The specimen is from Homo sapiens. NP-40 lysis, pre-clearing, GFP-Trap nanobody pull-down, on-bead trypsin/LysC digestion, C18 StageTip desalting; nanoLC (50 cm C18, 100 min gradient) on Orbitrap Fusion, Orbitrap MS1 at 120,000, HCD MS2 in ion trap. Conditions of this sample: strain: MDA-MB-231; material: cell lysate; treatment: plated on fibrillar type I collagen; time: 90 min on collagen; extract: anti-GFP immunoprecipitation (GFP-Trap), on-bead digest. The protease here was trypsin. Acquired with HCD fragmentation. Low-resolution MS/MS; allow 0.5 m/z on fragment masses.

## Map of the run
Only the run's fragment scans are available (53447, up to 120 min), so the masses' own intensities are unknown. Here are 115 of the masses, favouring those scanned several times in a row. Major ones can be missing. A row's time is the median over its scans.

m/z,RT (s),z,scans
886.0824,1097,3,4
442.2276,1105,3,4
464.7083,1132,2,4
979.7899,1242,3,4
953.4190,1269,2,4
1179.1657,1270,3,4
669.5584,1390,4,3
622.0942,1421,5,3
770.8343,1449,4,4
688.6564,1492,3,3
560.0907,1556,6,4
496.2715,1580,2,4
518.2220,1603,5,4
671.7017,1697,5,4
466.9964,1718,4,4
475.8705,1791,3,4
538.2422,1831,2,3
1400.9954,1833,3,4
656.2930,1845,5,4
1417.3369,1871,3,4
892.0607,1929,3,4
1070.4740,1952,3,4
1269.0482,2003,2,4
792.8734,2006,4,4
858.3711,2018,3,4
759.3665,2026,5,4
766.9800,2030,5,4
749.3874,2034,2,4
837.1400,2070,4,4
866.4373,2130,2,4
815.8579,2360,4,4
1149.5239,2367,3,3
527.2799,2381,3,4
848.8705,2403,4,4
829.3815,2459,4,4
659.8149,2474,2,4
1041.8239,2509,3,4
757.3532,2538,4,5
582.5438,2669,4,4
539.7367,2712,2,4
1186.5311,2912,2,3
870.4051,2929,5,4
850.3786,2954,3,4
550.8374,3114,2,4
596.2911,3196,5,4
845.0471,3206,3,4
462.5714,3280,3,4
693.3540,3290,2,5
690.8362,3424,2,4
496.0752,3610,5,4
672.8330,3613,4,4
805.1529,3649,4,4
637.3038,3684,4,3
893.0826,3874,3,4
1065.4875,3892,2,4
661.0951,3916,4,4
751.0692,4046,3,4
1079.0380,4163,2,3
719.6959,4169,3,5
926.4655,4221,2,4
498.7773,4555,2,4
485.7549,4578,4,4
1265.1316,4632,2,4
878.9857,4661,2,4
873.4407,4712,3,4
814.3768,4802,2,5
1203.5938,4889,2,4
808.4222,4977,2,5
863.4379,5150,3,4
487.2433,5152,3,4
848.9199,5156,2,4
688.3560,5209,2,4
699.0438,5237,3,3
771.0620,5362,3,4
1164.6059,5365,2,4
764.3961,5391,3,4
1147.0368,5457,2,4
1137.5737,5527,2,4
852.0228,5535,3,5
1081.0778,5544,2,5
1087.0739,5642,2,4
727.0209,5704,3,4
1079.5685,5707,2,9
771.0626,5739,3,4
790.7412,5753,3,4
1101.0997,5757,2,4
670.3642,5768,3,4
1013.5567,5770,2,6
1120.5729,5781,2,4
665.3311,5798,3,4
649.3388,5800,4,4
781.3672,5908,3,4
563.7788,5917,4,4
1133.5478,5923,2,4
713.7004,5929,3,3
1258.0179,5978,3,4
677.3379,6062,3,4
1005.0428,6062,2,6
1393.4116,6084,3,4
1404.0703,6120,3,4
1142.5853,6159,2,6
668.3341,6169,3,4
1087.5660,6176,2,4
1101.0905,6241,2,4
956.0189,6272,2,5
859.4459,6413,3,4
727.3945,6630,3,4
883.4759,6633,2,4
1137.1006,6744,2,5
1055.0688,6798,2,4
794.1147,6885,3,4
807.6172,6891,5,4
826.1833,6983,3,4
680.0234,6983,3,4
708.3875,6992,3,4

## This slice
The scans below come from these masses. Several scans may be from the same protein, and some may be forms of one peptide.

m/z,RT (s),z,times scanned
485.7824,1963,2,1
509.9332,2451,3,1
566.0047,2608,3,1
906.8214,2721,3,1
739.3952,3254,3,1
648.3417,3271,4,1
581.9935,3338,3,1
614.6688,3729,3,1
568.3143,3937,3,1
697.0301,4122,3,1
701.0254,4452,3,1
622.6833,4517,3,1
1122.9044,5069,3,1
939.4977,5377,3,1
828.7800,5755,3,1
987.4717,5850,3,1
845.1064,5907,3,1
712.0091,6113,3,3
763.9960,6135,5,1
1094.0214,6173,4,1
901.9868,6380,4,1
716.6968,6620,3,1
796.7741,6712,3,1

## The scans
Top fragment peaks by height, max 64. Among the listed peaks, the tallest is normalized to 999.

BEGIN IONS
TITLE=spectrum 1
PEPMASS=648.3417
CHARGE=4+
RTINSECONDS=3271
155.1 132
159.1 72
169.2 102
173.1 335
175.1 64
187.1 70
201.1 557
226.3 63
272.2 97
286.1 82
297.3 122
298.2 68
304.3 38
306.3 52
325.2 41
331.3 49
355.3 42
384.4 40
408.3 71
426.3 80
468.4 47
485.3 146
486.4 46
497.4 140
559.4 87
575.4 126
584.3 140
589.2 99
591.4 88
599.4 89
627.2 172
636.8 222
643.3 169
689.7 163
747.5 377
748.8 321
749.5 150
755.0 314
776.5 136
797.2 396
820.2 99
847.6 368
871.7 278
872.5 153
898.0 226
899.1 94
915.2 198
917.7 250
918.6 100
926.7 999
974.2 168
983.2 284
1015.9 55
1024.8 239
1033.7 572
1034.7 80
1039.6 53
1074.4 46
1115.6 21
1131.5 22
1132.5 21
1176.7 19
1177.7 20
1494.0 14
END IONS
Call: AEAGPVTLGTTVDTTHLENVSPRPK [0.99]
From: Actin filament-associated protein 1-like 2 (AFAP1L2, Q8N4X5)
Fragment ions:
173.1,a(2)
201.1,b(2)
226.3,y(2)-H2O
272.2,b(3)
408.3,b(5)-H2O
426.3,b(5)
497.4,y(4)
584.3,y(5)
589.2,y(10) 2+
599.4,y(16) 3+
689.7,y(19) 3+ or y(12) 2+
747.5,y(13) 2+
755.0,y(21) 3+
776.5,b(16) 2+
797.2,y(14) 2+
847.6,y(15) 2+
917.7,y(17)-H2O 2+
926.7,y(8) or y(17) 2+
974.2,y(18)-H2O 2+
983.2,y(18) 2+
1024.8,y(19)-H2O 2+
1033.7,y(19) 2+
1039.6,y(9)
1131.5,y(21) 2+
1176.7,y(10)
1494.0,y(13)

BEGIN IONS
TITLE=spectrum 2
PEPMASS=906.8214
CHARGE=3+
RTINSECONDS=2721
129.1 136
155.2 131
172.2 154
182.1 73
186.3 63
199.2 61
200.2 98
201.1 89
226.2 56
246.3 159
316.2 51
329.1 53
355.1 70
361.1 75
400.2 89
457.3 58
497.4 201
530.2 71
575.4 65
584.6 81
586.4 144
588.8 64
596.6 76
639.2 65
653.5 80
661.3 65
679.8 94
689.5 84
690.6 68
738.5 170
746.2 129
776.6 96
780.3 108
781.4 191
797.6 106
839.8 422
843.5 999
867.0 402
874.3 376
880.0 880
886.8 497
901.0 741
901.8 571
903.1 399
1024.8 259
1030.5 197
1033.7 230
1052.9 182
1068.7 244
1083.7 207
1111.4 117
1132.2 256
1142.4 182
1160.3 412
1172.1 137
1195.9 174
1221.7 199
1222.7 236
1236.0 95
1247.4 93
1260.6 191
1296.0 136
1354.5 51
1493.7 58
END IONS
Relative to scan 1, this peptide measures about 128.10 Da heavier. The peaks in common include scan 1's y(4), y(5), y(10) 2+, y(13) and y(19) 2+. Moved by the same mass, divided by the ion's charge: that scan's b(2) to 329.1 (b(3) here), y(21) 2+ to 1195.9 (y(23) 2+ here).
Call: KAEAGPVTLGTTVDTTHLENVSPRPK [0.99]
From: Actin filament-associated protein 1-like 2 (AFAP1L2, Q8N4X5)
Fragment ions:
129.1,y(1)-H2O
172.2,a(2)
182.1,b(2)-H2O
200.2,b(2)
226.2,y(2)-H2O
329.1,b(3)
400.2,y(3) or b(4)
457.3,b(5)
497.4,y(4)
584.6,y(5)
588.8,y(10) 2+
653.5,b(7)
689.5,y(19) 3+
738.5,y(13)-H2O 2+
780.3,y(7)-NH3
797.6,y(7)
901.0,prec-H2O 3+
1024.8,y(19)-H2O 2+
1033.7,y(19) 2+
1111.4,b(22) 2+
1160.3,y(22) 2+ or b(23) 2+
1195.9,y(23) 2+
1260.6,y(11)-NH3 or y(24) 2+
1296.0,y(25) 2+
1493.7,y(13)

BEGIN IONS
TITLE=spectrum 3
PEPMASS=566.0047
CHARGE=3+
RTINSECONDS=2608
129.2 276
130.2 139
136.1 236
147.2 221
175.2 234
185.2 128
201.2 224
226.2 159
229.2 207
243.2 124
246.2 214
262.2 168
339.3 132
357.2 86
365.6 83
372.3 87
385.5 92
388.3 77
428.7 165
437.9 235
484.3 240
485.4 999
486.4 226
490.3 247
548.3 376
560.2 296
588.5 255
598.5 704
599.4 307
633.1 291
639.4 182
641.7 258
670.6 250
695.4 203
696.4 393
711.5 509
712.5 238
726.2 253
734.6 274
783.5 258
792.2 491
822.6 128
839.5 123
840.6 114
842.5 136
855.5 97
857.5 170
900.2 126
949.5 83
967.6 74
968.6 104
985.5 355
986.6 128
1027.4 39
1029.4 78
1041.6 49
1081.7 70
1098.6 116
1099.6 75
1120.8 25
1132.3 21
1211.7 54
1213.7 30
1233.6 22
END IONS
Call: IDQKAVDSQILPKIK [0.99]
From: Large ribosomal subunit protein eL6 (RPL6, Q02878)
Fragment ions:
129.2,y(1)-H2O
147.2,y(1)
201.2,a(2)
229.2,b(2)
339.3,b(3)-H2O
357.2,b(3)
388.3,y(3)
485.4,y(4)
486.4,y(4) M+1
490.3,y(13) 3+
560.2,prec-H2O 3+
598.5,y(5)
599.4,y(5) M+1
670.6,y(12) 2+
711.5,y(6)
712.5,y(6) M+1
734.6,y(13) 2+
792.2,y(14) 2+
822.6,y(7)-NH3
839.5,y(7) or b(8)-H2O
857.5,b(8)
967.6,b(9)-H2O
985.5,b(9)
986.6,b(9) M+1
1041.6,y(9)
1081.7,b(10)-NH3
1098.6,b(10)
1099.6,b(10) M+1

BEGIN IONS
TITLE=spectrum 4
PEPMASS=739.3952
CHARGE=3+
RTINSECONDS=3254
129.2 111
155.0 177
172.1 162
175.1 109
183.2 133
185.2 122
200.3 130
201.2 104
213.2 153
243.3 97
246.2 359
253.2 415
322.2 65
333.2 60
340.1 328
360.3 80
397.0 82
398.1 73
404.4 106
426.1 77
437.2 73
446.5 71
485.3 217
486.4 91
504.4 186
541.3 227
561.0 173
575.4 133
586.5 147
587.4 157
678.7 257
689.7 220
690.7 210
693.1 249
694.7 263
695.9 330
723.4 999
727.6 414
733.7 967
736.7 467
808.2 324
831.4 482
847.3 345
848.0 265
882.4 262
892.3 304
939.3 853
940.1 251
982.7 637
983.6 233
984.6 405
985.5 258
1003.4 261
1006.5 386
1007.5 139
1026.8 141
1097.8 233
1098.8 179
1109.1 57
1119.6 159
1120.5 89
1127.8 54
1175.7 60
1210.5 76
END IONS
Call: DHSPQLDVNLLGSSVIHKEK [0.99]
From: Actin filament-associated protein 1-like 2 (AFAP1L2, Q8N4X5)
Fragment ions:
129.2,y(1)-H2O
253.2,b(2)
322.2,b(3)-H2O
340.1,b(3)
404.4,y(3)
437.2,b(4)
541.3,y(4)
723.4,b(14)-H2O 2+
733.7,prec-H2O 3+
892.3,b(8)
939.3,y(17) 2+
982.7,y(18) 2+
984.6,y(9)
985.5,y(9) M+1
1006.5,b(9)
1007.5,b(9) M+1
1026.8,b(19)-H2O 2+
1097.8,y(10)
1098.8,y(10) M+1
1119.6,b(10)
1120.5,b(10) M+1

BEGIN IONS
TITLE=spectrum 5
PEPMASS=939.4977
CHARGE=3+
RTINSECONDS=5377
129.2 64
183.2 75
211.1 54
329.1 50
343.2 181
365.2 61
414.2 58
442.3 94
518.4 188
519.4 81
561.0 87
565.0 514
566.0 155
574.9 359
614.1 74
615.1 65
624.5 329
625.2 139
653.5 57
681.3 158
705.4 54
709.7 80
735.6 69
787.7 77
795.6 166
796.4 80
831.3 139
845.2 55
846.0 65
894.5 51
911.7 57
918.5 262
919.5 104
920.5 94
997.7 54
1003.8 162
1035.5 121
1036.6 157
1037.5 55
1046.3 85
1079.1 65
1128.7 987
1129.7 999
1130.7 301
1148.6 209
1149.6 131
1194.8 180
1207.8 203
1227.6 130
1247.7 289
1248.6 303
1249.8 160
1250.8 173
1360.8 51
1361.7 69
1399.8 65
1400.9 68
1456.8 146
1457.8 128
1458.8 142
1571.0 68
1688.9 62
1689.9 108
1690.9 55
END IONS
Call: NHLPQDSQDLVLGGDVPISSIQATIAK [0.99]
From: Tyrosine-protein phosphatase non-receptor type 23 (PTPN23, Q9H3S7)
Fragment ions:
129.2,y(1)-H2O
183.2,b(3) 2+
365.2,b(3)
414.2,y(4)-H2O
518.4,b(9) 2+
565.0,y(11) 2+
574.9,b(10) 2+
624.5,b(11) 2+
681.3,b(12) 2+
705.4,b(6)
709.7,b(13) 2+
795.6,b(15) 2+
845.2,b(16) 2+
918.5,y(9)
919.5,y(9) M+1
1035.5,b(9)
1128.7,y(11)
1148.6,b(10)
1149.6,b(10) M+1
1227.6,y(12)
1247.7,b(11)
1360.8,b(12)
1399.8,y(14)
1400.9,y(14) M+1
1456.8,y(15)
1457.8,y(15) M+1
1688.9,b(16)

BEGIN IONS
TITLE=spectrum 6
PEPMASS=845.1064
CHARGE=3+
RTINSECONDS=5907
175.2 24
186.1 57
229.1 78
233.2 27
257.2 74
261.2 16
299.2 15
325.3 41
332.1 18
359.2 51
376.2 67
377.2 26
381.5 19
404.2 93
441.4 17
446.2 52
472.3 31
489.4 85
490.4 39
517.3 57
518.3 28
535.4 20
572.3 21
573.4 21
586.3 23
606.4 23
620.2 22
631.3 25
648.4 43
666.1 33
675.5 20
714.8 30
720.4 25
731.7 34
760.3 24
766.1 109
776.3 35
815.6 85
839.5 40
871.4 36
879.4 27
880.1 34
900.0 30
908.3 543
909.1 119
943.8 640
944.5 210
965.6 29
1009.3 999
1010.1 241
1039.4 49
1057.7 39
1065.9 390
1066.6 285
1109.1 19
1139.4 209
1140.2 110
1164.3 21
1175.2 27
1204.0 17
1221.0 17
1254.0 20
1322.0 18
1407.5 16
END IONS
Call: AGGAFLMAGQVAEQLRGFNAQLQR [0.90]
From: Laminin subunit beta-3 (LAMB3, Q13751)
Fragment ions:
175.2,y(1)
186.1,b(3)
229.1,a(4)
257.2,b(4)
376.2,a(5)
404.2,b(5)
517.3,b(6)
648.4,b(7)
766.1,y(13) 2+
776.3,b(9)
815.6,y(14) 2+
879.4,y(15) 2+
908.3,y(16) 2+
943.8,y(17) 2+
1009.3,y(18) 2+
1065.9,y(19) 2+
1139.4,y(20) 2+

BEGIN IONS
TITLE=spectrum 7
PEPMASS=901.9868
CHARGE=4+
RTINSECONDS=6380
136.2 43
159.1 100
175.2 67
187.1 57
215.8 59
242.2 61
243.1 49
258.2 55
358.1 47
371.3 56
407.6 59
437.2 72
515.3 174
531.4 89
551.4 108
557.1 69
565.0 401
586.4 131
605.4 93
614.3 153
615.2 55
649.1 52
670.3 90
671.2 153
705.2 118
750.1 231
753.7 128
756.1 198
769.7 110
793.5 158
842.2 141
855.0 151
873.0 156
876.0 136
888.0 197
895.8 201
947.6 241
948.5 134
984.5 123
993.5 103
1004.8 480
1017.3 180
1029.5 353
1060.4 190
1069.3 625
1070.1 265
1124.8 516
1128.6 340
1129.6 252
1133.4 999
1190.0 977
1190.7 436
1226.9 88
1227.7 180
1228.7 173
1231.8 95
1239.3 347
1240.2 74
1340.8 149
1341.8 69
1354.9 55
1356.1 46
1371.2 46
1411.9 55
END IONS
Call: SVYAHFPINVVIQENGSLVEIRNFLGEKYIR [0.90]
From: Large ribosomal subunit protein uL6 (RPL9, P32969)
Fragment ions:
136.2,Y immonium
159.1,a(2)
175.2,y(1)
187.1,b(2)
515.3,b(9) 2+
565.0,b(10) 2+
614.3,b(11) 2+
670.3,y(17) 3+
671.2,b(12) 2+
705.2,y(11) 2+ or b(6)
756.1,y(19) 3+
769.7,y(12) 2+
793.5,y(20) 3+
876.0,b(16)-H2O 2+ or y(14) 2+
947.6,y(16) 2+ or b(25) 3+
1004.8,y(17) 2+
1029.5,b(9)
1069.3,y(18) 2+
1128.6,b(10)
1129.6,b(10) M+1
1133.4,y(19) 2+
1190.0,y(20) 2+
1227.7,b(11)
1228.7,b(11) M+1
1239.3,y(21) 2+
1340.8,b(12)
1341.8,b(12) M+1
1411.9,b(25)-H2O 2+

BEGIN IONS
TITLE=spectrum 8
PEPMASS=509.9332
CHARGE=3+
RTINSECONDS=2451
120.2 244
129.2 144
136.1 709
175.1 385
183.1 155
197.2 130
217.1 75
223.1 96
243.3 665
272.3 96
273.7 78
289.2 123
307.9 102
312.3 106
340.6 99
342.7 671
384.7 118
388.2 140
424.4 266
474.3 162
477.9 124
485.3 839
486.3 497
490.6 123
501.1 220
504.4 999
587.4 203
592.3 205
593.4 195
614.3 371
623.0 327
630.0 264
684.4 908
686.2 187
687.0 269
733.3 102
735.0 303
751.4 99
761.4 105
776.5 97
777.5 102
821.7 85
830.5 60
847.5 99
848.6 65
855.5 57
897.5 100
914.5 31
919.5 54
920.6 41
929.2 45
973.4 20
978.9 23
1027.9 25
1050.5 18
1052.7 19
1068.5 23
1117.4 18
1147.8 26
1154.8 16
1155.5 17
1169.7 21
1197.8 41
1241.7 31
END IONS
Call: RISEQFSAMFRR [0.99]
From: Tubulin beta-6 chain (TUBB6, Q9BUF5)
Fragment ions:
120.2,F immonium
129.2,a(1)
175.1,y(1)
307.9,b(5) 2+
384.7,y(6) 2+
592.3,y(4)-NH3
614.3,b(5)
630.0,y(10) 2+
686.2,y(11) 2+
761.4,b(6)
830.5,b(7)-H2O
897.5,y(7)-NH3
914.5,y(7)
919.5,b(8)
920.6,b(8) M+1
1050.5,b(9)
1241.7,y(10)-NH3

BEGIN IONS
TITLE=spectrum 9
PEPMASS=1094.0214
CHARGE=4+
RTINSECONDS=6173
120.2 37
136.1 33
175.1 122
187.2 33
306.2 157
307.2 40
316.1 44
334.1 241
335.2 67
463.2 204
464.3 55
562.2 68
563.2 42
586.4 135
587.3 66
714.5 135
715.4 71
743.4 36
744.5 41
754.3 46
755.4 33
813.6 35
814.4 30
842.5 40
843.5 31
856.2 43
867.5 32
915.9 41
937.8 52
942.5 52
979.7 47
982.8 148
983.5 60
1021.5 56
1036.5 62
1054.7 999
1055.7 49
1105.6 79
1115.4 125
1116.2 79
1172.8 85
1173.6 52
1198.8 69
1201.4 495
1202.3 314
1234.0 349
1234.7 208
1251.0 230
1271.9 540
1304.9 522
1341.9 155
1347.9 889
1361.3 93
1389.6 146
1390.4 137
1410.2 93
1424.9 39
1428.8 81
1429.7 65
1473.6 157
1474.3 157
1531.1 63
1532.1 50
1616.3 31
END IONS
Call: FWEVISDEHGIDPAGGYVGDSALQLERINVYYNESSSQK [0.99]
From: Tubulin beta-6 chain (TUBB6, Q9BUF5)
Fragment ions:
136.1,Y immonium
306.2,a(2)
316.1,b(2)-H2O
334.1,b(2)
463.2,b(3)
464.3,b(3) M+1
562.2,b(4)
744.5,b(6)-H2O
856.2,b(16) 2+
942.5,y(8)
979.7,y(16) 2+
982.8,y(27) 3+
1105.6,y(9)
1115.4,y(19) 2+
1172.8,y(20) 2+
1201.4,y(21) 2+
1234.0,y(34) 3+
1251.0,y(22) 2+
1389.6,y(25) 2+
1424.9,y(26) 2+
1428.8,b(12)
1429.7,b(12) M+1
1473.6,y(27) 2+

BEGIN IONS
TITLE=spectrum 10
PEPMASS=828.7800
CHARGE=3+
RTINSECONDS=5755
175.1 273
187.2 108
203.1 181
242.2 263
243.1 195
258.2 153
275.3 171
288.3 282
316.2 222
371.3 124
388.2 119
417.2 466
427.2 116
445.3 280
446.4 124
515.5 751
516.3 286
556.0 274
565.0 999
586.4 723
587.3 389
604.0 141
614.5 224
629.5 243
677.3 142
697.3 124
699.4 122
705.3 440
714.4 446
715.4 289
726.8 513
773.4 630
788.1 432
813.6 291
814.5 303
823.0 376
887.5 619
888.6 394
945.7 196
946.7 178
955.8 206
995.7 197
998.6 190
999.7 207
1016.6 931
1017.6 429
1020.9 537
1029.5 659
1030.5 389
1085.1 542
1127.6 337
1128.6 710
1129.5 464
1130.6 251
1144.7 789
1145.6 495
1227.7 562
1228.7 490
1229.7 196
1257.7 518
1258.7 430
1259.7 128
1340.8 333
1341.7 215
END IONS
Relative to scan 7, this peptide measures about 1120.60 Da lighter. The peaks in common include scan 7's b(9), b(9) 2+, b(10), b(10) 2+, b(11), b(11) 2+, b(12) and y(1).
Call: SVYAHFPINVVIQENGSLVEIR [0.99]
From: Large ribosomal subunit protein uL6 (RPL9, P32969)
Fragment ions:
175.1,y(1)
187.2,b(2)
288.3,y(2)
417.2,y(3)
515.5,b(9) 2+
516.3,y(4)
565.0,b(10) 2+
614.5,b(11) 2+
629.5,y(5) or y(11) 2+
677.3,a(6)
699.4,y(6)-NH3
705.3,b(6)
773.4,y(7)
823.0,prec-H2O 3+
887.5,y(8)
888.6,y(8) M+1
998.6,y(9)-H2O
1016.6,y(9)
1017.6,y(9) M+1
1029.5,b(9)
1030.5,b(9) M+1
1128.6,b(10)
1129.5,b(10) M+1
1144.7,y(10)
1145.6,y(10) M+1
1227.7,b(11)
1228.7,b(11) M+1
1257.7,y(11)
1258.7,y(11) M+1
1340.8,b(12)
1341.7,b(12) M+1

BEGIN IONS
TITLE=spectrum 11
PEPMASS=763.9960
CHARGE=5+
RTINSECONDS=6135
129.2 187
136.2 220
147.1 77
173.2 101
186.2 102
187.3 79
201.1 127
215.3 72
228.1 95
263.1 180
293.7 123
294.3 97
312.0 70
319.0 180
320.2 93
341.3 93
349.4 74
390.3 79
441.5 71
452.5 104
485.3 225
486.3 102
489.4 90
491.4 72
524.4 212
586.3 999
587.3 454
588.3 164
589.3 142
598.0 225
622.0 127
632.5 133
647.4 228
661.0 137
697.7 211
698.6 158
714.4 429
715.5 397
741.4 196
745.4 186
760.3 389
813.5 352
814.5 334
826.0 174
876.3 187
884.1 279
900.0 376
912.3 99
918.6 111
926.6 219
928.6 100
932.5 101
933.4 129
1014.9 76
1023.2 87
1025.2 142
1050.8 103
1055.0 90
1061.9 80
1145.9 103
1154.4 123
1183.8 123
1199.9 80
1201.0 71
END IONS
Call: LSLHRTPAGNFVTLEEGKGDLEEYGQDLLHTVFK selected as M+2 [0.90]
From: Nicotinamide phosphoribosyltransferase (NAMPT, P43490)
Fragment ions:
136.2,Y immonium
147.1,y(1)
173.2,a(2)
201.1,b(2)
294.3,y(2)
524.4,b(10) 2+
598.0,b(11) 2+
647.4,b(12) 2+
661.0,y(11) 2+
760.3,prec-H2O 5+
912.3,b(17) 2+
932.5,y(16) 2+
933.4,b(9)
1025.2,y(18) 2+
1154.4,y(20) 2+

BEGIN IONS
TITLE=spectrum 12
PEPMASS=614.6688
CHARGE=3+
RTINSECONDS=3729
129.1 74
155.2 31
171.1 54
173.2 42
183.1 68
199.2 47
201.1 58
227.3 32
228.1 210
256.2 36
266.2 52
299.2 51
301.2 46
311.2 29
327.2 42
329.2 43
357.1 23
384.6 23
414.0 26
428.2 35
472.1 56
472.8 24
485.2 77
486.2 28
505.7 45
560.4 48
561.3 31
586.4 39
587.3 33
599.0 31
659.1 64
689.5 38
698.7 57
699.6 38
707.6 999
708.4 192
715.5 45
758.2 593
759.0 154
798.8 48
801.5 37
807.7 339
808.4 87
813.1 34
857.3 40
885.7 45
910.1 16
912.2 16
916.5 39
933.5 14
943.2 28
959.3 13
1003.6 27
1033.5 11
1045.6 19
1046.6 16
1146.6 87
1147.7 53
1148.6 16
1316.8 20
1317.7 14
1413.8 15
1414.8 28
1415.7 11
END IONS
Call: AGVVTPGITEDQLWRAK selected as M+1 [0.99]
From: Sideroflexin-3 (SFXN3, Q9BWM7)
Fragment ions:
201.1,y(2)-NH3
228.1,b(3)
327.2,b(4)
428.2,b(5)
560.4,y(4)
659.1,y(11) 2+
707.6,y(12) 2+
758.2,y(13) 2+
801.5,y(6)
807.7,y(14) 2+
857.3,y(15) 2+
885.7,y(16) 2+
916.5,y(7)
1045.6,y(8)
1046.6,y(8) M+1
1146.6,y(9)
1147.7,y(9) M+1
1316.8,y(11)
1317.7,y(11) M+1
1413.8,y(12)

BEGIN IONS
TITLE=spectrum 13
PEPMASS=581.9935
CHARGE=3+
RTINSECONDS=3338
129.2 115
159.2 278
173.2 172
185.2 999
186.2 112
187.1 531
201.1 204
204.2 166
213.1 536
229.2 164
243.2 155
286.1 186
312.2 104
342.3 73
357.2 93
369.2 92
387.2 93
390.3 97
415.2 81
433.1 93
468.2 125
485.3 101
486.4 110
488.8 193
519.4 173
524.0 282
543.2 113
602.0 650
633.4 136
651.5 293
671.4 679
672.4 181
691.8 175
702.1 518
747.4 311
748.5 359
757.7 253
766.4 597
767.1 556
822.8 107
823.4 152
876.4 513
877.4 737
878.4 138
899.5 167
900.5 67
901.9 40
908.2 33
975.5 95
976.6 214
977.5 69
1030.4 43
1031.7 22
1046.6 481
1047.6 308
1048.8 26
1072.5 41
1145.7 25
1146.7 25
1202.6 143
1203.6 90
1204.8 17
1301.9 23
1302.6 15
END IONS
Call: VLETVGVFEVPKQNGK [0.99]
From: Polymerase delta-interacting protein 2 (POLDIP2, Q9Y2S7)
Fragment ions:
129.2,y(1)-H2O
185.2,a(2)
187.1,y(2)-NH3
204.2,y(2)
213.1,b(2)
342.3,b(3)
524.0,y(9) 2+
602.0,y(11) 2+
651.5,y(12) 2+
671.4,y(6)
672.4,y(6) M+1
702.1,y(13) 2+
766.4,y(14) 2+
823.4,y(15) 2+
899.5,y(8)
900.5,y(8) M+1
1046.6,y(9)
1047.6,y(9) M+1
1145.7,y(10)
1202.6,y(11)
1203.6,y(11) M+1
1301.9,y(12)

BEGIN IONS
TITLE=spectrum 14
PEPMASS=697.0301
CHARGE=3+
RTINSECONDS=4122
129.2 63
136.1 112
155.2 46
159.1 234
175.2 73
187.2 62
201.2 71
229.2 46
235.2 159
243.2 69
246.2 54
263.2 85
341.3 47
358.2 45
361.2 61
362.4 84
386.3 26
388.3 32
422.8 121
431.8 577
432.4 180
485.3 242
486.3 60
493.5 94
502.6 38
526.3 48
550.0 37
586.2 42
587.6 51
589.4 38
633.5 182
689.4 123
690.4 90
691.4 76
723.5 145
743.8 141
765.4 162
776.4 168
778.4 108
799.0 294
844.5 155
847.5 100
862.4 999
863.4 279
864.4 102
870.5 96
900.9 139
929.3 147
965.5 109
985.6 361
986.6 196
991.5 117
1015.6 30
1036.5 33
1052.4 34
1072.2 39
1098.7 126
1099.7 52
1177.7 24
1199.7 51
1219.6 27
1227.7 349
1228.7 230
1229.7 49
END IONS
Call: YVPRAALVDLEPGTMDSVR [0.99]
From: Tubulin beta-6 chain (TUBB6, Q9BUF5)
Fragment ions:
136.1,Y immonium
175.2,y(1)
235.2,a(2)
263.2,b(2)
361.2,y(3)
386.3,b(7) 2+
431.8,y(8) 2+
493.5,b(9) 2+
550.0,b(10) 2+
589.4,y(5)-H2O
765.4,y(7)
778.4,y(15)-H2O 2+
844.5,y(8)-H2O
862.4,y(8)
863.4,y(8) M+1
870.5,b(8)
985.6,b(9)
986.6,b(9) M+1
991.5,y(9)
1098.7,b(10)
1099.7,b(10) M+1
1219.6,y(11)
1227.7,b(11)
1228.7,b(11) M+1

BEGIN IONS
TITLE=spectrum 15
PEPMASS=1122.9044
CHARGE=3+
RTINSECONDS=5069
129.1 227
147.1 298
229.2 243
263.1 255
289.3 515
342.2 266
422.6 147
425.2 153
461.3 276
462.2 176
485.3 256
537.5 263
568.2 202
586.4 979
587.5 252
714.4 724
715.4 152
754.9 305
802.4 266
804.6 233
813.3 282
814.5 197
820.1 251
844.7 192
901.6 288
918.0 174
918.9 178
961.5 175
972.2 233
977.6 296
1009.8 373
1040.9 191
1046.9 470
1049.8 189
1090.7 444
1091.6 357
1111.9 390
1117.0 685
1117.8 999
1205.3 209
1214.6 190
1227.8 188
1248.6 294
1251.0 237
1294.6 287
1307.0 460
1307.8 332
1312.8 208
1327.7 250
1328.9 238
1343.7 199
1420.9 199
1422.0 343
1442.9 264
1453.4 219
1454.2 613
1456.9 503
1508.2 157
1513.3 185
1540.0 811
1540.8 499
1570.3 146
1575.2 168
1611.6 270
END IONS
Call: VEIIANDQGN[Deamidated]RTTPSYVAFTDTERLIGDAAK [0.40]; alternatively VEIIANDQ[Deamidated]GNRTTPSYVAFTDTERLIGDAAK [0.35]; alternatively VEIIANDQGNRTTPSYVAFTDTERLIGDAAK selected as M+1 [0.10]; alternatively VEIIAN[Deamidated]DQGNRTTPSYVAFTDTERLIGDAAK [0.05]
From: Heat shock cognate 71 kDa protein (HSPA8, P11142) (or a close relative)
Fragment ions, taking the likeliest candidate:
129.1,y(1)-H2O
147.1,y(1)
229.2,b(2)
289.3,y(3)
342.2,b(3)
461.3,y(5)
537.5,y(10) 2+
977.6,y(18) 2+
1046.9,y(29) 3+
1117.0,prec-H2O 3+
1205.3,y(22)-H2O 2+
1294.6,b(12)-H2O
1307.0,y(24) 2+
1312.8,b(12)
1454.2,b(26) 2+
1456.9,y(27) 2+
1513.3,y(28) 2+
1540.0,b(28) 2+
1575.2,b(29) 2+

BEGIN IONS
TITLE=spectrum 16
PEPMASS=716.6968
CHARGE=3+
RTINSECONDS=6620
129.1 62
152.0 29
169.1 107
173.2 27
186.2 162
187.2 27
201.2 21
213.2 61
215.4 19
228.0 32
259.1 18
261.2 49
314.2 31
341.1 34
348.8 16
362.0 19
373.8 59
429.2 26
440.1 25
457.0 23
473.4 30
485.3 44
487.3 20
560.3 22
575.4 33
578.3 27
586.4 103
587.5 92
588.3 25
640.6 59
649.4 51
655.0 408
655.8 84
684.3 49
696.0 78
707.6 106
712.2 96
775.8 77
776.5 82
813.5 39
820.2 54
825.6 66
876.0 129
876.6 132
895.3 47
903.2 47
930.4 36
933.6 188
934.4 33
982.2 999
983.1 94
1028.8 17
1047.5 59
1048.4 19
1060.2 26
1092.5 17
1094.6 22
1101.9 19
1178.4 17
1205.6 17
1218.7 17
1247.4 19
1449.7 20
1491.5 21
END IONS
Call: GQPDTVQDALRFTMDVIGGK [0.99]
From: Tyrosine-protein phosphatase non-receptor type 23 (PTPN23, Q9H3S7)
Fragment ions:
129.1,y(1)-H2O
186.2,b(2) or y(2)-H2O
655.0,y(18) 3+
655.8,b(12)-H2O 2+
712.2,y(13) 2+
775.8,y(14) 2+
820.2,y(8)
876.0,y(16) 2+
895.3,b(9)-NH3
933.6,y(17) 2+
982.2,y(18) 2+

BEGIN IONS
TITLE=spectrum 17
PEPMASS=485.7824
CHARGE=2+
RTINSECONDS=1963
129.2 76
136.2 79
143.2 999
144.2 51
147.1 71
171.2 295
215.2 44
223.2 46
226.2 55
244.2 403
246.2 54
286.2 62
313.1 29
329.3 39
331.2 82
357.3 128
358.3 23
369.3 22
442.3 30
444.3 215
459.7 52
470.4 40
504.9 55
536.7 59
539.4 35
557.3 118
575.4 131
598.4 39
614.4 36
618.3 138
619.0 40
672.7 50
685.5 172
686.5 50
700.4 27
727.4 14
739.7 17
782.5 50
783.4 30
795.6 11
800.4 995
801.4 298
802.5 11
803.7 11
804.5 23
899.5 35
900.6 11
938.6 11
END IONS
Call: AVDSQILPK [0.99]
From: Large ribosomal subunit protein eL6 (RPL6, Q02878)
Fragment ions:
129.2,y(1)-H2O
143.2,a(2)
147.1,y(1)
171.2,b(2)
226.2,y(2)-H2O
244.2,y(2)
286.2,b(3)
357.3,y(3)
358.3,y(3) M+1
470.4,y(4)
598.4,y(5)
614.4,b(6)
685.5,y(6)
686.5,y(6) M+1
727.4,b(7)
782.5,y(7)-H2O
800.4,y(7)
801.4,y(7) M+1
899.5,y(8)
900.6,y(8) M+1

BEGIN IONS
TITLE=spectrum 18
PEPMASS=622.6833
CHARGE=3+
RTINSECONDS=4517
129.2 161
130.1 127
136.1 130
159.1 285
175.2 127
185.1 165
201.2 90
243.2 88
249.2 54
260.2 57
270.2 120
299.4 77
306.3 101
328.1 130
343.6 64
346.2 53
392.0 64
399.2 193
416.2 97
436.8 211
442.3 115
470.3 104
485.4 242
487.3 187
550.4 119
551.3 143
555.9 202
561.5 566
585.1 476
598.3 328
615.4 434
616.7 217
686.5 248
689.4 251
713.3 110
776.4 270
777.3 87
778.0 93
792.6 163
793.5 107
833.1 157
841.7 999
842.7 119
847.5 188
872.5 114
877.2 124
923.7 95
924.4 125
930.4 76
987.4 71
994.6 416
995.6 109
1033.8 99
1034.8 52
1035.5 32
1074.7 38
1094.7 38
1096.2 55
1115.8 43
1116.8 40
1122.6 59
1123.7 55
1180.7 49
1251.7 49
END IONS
Call: [Acetyl]-AAPLRIQSDWAQALRK [0.99]
From: Proteasomal ATPase-associated factor 1 (PAAF1, Q9BRP4)
Fragment ions:
129.2,y(1)-H2O
159.1,W immonium
185.1,b(2)
416.2,y(3)
436.8,y(7) 2+
470.3,y(4)-NH3
485.4,y(8)-H2O 2+ or y(12)-H2O 3+
487.3,y(4)
551.3,b(5)
561.5,y(14) 3+
585.1,y(15) 3+
598.3,y(5)-NH3
615.4,y(5)
616.7,prec-H2O 3+
686.5,y(6)
841.7,y(14) 2+
872.5,y(7)
877.2,y(15) 2+
994.6,b(9)
995.6,b(9) M+1
1074.7,y(9)
1180.7,b(10)
1251.7,b(11)

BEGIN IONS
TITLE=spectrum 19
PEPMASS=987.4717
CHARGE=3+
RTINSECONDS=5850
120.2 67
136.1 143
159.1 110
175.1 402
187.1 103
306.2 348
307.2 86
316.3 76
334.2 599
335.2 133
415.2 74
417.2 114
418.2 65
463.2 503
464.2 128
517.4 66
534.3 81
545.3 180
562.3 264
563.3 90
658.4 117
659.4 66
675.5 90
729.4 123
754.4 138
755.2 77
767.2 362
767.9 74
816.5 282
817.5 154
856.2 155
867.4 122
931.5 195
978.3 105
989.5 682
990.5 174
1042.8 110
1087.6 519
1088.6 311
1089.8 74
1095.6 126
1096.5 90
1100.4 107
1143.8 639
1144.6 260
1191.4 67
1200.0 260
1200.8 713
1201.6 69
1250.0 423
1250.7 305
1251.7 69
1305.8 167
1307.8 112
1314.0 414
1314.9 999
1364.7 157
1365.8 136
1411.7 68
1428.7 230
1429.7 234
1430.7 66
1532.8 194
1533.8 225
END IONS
Compared with scan 9, this peptide measures about 1412.66 Da lighter. Recurring here: scan 9's b(2), b(3), b(4), b(12) and b(16) 2+. Shifted by that mass, divided by the ion's charge: that scan's y(27) 2+ to 767.2 (y(15) 2+ here).
Call: FWEVISDEHGIDPAGGYVGDSALQLER [0.99]
From: Tubulin beta-6 chain (TUBB6, Q9BUF5)
Fragment ions:
136.1,Y immonium
159.1,W immonium
175.1,y(1)
306.2,a(2)
316.3,b(2)-H2O
334.2,b(2)
417.2,y(3)
463.2,b(3)
464.2,b(3) M+1
534.3,a(4)
545.3,y(4)
562.3,b(4)
563.3,b(4) M+1
658.4,y(5)
659.4,y(5) M+1
675.5,b(5)
729.4,y(6)
754.4,b(13)-H2O 2+
767.2,y(15) 2+
816.5,y(7)
817.5,y(7) M+1
856.2,b(16) 2+
931.5,y(8)
978.3,y(19) 2+ or b(18)-H2O 2+
1042.8,y(20) 2+
1087.6,y(10)
1088.6,y(10) M+1
1100.4,y(21) 2+
1143.8,y(22) 2+
1200.0,y(23) 2+ or b(23)-H2O 2+
1250.0,y(24) 2+
1250.7,y(11)
1251.7,y(11) M+1
1307.8,y(12)
1314.0,y(25) 2+
1364.7,y(13)
1365.8,y(13) M+1
1411.7,b(12)-NH3
1428.7,b(12)
1429.7,b(12) M+1
1532.8,y(15)
1533.8,y(15) M+1

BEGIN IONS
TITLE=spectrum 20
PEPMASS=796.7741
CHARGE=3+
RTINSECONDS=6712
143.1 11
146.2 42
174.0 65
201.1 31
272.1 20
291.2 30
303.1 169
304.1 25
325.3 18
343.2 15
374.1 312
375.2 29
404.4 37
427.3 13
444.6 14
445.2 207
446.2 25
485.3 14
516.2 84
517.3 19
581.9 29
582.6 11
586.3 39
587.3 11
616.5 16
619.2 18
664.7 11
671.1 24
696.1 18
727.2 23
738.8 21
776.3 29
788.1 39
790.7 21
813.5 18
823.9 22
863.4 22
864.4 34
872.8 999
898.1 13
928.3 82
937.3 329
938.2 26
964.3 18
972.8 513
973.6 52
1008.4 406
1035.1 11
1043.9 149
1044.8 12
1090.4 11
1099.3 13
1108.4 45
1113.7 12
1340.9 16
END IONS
Call: [Acetyl]-MEAAAEPGNLAGVRHIILVLSGK [0.99]
From: Cytosolic Fe-S cluster assembly factor NUBP2 (NUBP2, Q9Y5Y2)
Fragment ions:
174.0,b(1)
291.2,y(3)
303.1,b(2)
374.1,b(3)
375.2,b(3) M+1
404.4,y(4)
445.2,b(4)
446.2,b(4) M+1
516.2,b(5)
517.3,b(5) M+1
790.7,prec-H2O 3+
823.9,y(16) 2+
863.4,y(17)-H2O 2+
872.8,y(17) 2+
928.3,y(18)-H2O 2+
937.3,y(18) 2+
972.8,y(19) 2+
1008.4,y(20) 2+ or b(10)-H2O
1043.9,y(21) 2+
1108.4,y(22) 2+

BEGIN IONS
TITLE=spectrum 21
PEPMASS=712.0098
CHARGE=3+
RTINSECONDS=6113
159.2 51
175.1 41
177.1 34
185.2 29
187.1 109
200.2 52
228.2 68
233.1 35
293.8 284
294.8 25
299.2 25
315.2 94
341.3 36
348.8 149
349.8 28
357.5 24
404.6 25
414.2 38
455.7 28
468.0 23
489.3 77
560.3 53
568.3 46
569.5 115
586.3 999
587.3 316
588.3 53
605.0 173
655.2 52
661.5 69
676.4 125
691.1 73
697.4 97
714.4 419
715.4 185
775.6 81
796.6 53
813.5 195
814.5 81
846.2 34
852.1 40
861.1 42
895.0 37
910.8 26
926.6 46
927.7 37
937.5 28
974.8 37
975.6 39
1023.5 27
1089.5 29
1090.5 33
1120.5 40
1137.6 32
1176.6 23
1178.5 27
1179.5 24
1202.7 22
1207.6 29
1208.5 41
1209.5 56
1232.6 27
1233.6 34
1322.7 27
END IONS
Call: VEDGPSEFALYIVHESGER [0.99]
From: Ras association domain-containing protein 4 (RASSF4, Q9H2L5)
Fragment ions:
175.1,y(1)
348.8,y(6)-H2O 2+ or b(7)-H2O 2+
560.3,y(5)-NH3
605.0,b(11) 2+
661.5,b(12) 2+
697.4,y(6)-NH3
714.4,y(6) or b(7)
775.6,y(13) 2+
813.5,y(7)
814.5,y(7) M+1
926.6,y(8)
1089.5,y(9)
1202.7,y(10)
1208.5,b(11)

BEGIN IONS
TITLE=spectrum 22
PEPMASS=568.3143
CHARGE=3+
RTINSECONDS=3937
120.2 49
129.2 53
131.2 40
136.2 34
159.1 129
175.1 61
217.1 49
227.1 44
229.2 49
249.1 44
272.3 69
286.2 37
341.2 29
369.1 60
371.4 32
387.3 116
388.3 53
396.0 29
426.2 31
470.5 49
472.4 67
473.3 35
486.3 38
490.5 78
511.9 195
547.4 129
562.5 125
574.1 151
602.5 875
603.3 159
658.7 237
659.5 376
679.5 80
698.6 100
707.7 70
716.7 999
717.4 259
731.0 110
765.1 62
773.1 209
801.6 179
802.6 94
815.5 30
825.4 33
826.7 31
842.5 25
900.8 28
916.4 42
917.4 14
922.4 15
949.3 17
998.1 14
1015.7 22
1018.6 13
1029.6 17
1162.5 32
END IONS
Call: TGIDLGTTGRLQLMAR [0.99]
From: RNA-binding protein 39 (RBM39, Q14498)
Fragment ions:
131.2,a(2)
159.1,b(2)
175.1,y(1)
229.2,y(2)-NH3
272.3,b(3)
371.4,b(8)-H2O 2+
387.3,b(4)
490.5,y(4)
562.5,prec-H2O 3+
574.1,y(10) 2+
602.5,y(11) 2+
658.7,y(12) 2+ or b(7)
716.7,y(13) 2+
765.1,b(15) 2+
773.1,y(14) 2+
801.6,y(15) 2+

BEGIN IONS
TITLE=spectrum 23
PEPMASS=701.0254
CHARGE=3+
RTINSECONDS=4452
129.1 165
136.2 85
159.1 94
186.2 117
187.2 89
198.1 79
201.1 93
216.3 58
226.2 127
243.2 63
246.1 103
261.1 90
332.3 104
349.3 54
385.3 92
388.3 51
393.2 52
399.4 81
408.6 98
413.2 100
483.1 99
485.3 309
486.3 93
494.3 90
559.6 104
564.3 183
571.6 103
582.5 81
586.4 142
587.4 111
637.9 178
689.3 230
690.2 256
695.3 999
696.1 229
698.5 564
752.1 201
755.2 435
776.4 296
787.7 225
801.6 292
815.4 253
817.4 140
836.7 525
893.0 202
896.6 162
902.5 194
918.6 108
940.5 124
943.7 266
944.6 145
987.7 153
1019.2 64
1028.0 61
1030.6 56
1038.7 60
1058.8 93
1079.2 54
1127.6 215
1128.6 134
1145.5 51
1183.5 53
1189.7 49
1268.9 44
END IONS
Call: QSTLYSFFPKSPALSDANK [0.99]
From: DNA mismatch repair protein Msh6 (MSH6, P52701)
Fragment ions:
129.1,y(1)-H2O
136.2,Y immonium
198.1,b(2)-H2O
216.3,b(2)
243.2,y(2)-H2O
261.1,y(2)
332.3,y(3)
413.2,b(4)-NH3
564.3,y(11) 2+
637.9,y(12) 2+
695.3,prec-H2O 3+
755.2,y(14) 2+
815.4,y(8)
836.7,y(15) 2+
893.0,y(16) 2+
902.5,y(9)
943.7,y(17) 2+
1030.6,y(10)
1127.6,y(11)
1128.6,y(11) M+1

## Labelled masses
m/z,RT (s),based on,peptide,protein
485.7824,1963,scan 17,AVDSQILPK,RPL6
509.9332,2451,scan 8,RISEQFSAMFRR,TUBB6
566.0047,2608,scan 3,IDQKAVDSQILPKIK,RPL6
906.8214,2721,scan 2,KAEAGPVTLGTTVDTTHLENVSPRPK,AFAP1L2
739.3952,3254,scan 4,DHSPQLDVNLLGSSVIHKEK,AFAP1L2
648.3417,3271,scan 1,AEAGPVTLGTTVDTTHLENVSPRPK,AFAP1L2
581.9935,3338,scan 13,VLETVGVFEVPKQNGK,POLDIP2
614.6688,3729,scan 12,AGVVTPGITEDQLWRAK selected as M+1,SFXN3
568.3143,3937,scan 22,TGIDLGTTGRLQLMAR,RBM39
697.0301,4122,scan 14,YVPRAALVDLEPGTMDSVR,TUBB6
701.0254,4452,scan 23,QSTLYSFFPKSPALSDANK,MSH6
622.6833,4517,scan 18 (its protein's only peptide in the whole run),[Acetyl]-AAPLRIQSDWAQALRK,PAAF1 (rests on one peptide)
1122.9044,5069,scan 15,VEIIANDQGN[Deamidated]RTTPSYVAFTDTERLIGDAAK (modification uncertain),HSPA8 (or a close relative)
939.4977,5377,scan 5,NHLPQDSQDLVLGGDVPISSIQATIAK,PTPN23
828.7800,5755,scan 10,SVYAHFPINVVIQENGSLVEIR,RPL9
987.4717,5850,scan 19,FWEVISDEHGIDPAGGYVGDSALQLER,TUBB6
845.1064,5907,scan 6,AGGAFLMAGQVAEQLRGFNAQLQR,LAMB3
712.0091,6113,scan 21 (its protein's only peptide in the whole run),VEDGPSEFALYIVHESGER,RASSF4 (rests on one peptide)
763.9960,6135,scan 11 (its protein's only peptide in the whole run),LSLHRTPAGNFVTLEEGKGDLEEYGQDLLHTVFK selected as M+2,NAMPT (rests on one peptide)
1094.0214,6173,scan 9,FWEVISDEHGIDPAGGYVGDSALQLERINVYYNESSSQK,TUBB6
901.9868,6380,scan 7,SVYAHFPINVVIQENGSLVEIRNFLGEKYIR,RPL9
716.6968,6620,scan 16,GQPDTVQDALRFTMDVIGGK,PTPN23
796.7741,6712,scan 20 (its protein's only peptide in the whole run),[Acetyl]-MEAAAEPGNLAGVRHIILVLSGK,NUBP2 (rests on one peptide)

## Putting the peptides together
- Scans 1, 2 and 4: 3 peptides of Actin filament-associated protein 1-like 2 (AFAP1L2, Q8N4X5). These scans cover residues 211-230 and 746-771 of its 818 residues.
- Scans 3 and 17: 2 peptides of Large ribosomal subunit protein eL6 (RPL6, Q02878). These scans cover residues 248-262 of its 288 residues.
- Scans 5 and 16: 2 peptides of Tyrosine-protein phosphatase non-receptor type 23 (PTPN23, Q9H3S7). These scans cover residues 289-308 and 1478-1504 of its 1636 residues.
- Scans 7 and 10: 2 peptides of Large ribosomal subunit protein uL6 (RPL9, P32969). These scans cover residues 94-124 of its 192 residues.
- Scans 8, 9, 14 and 19: 4 peptides of Tubulin beta-6 chain (TUBB6, Q9BUF5). These scans cover residues 20-77 and 380-391 of its 446 residues.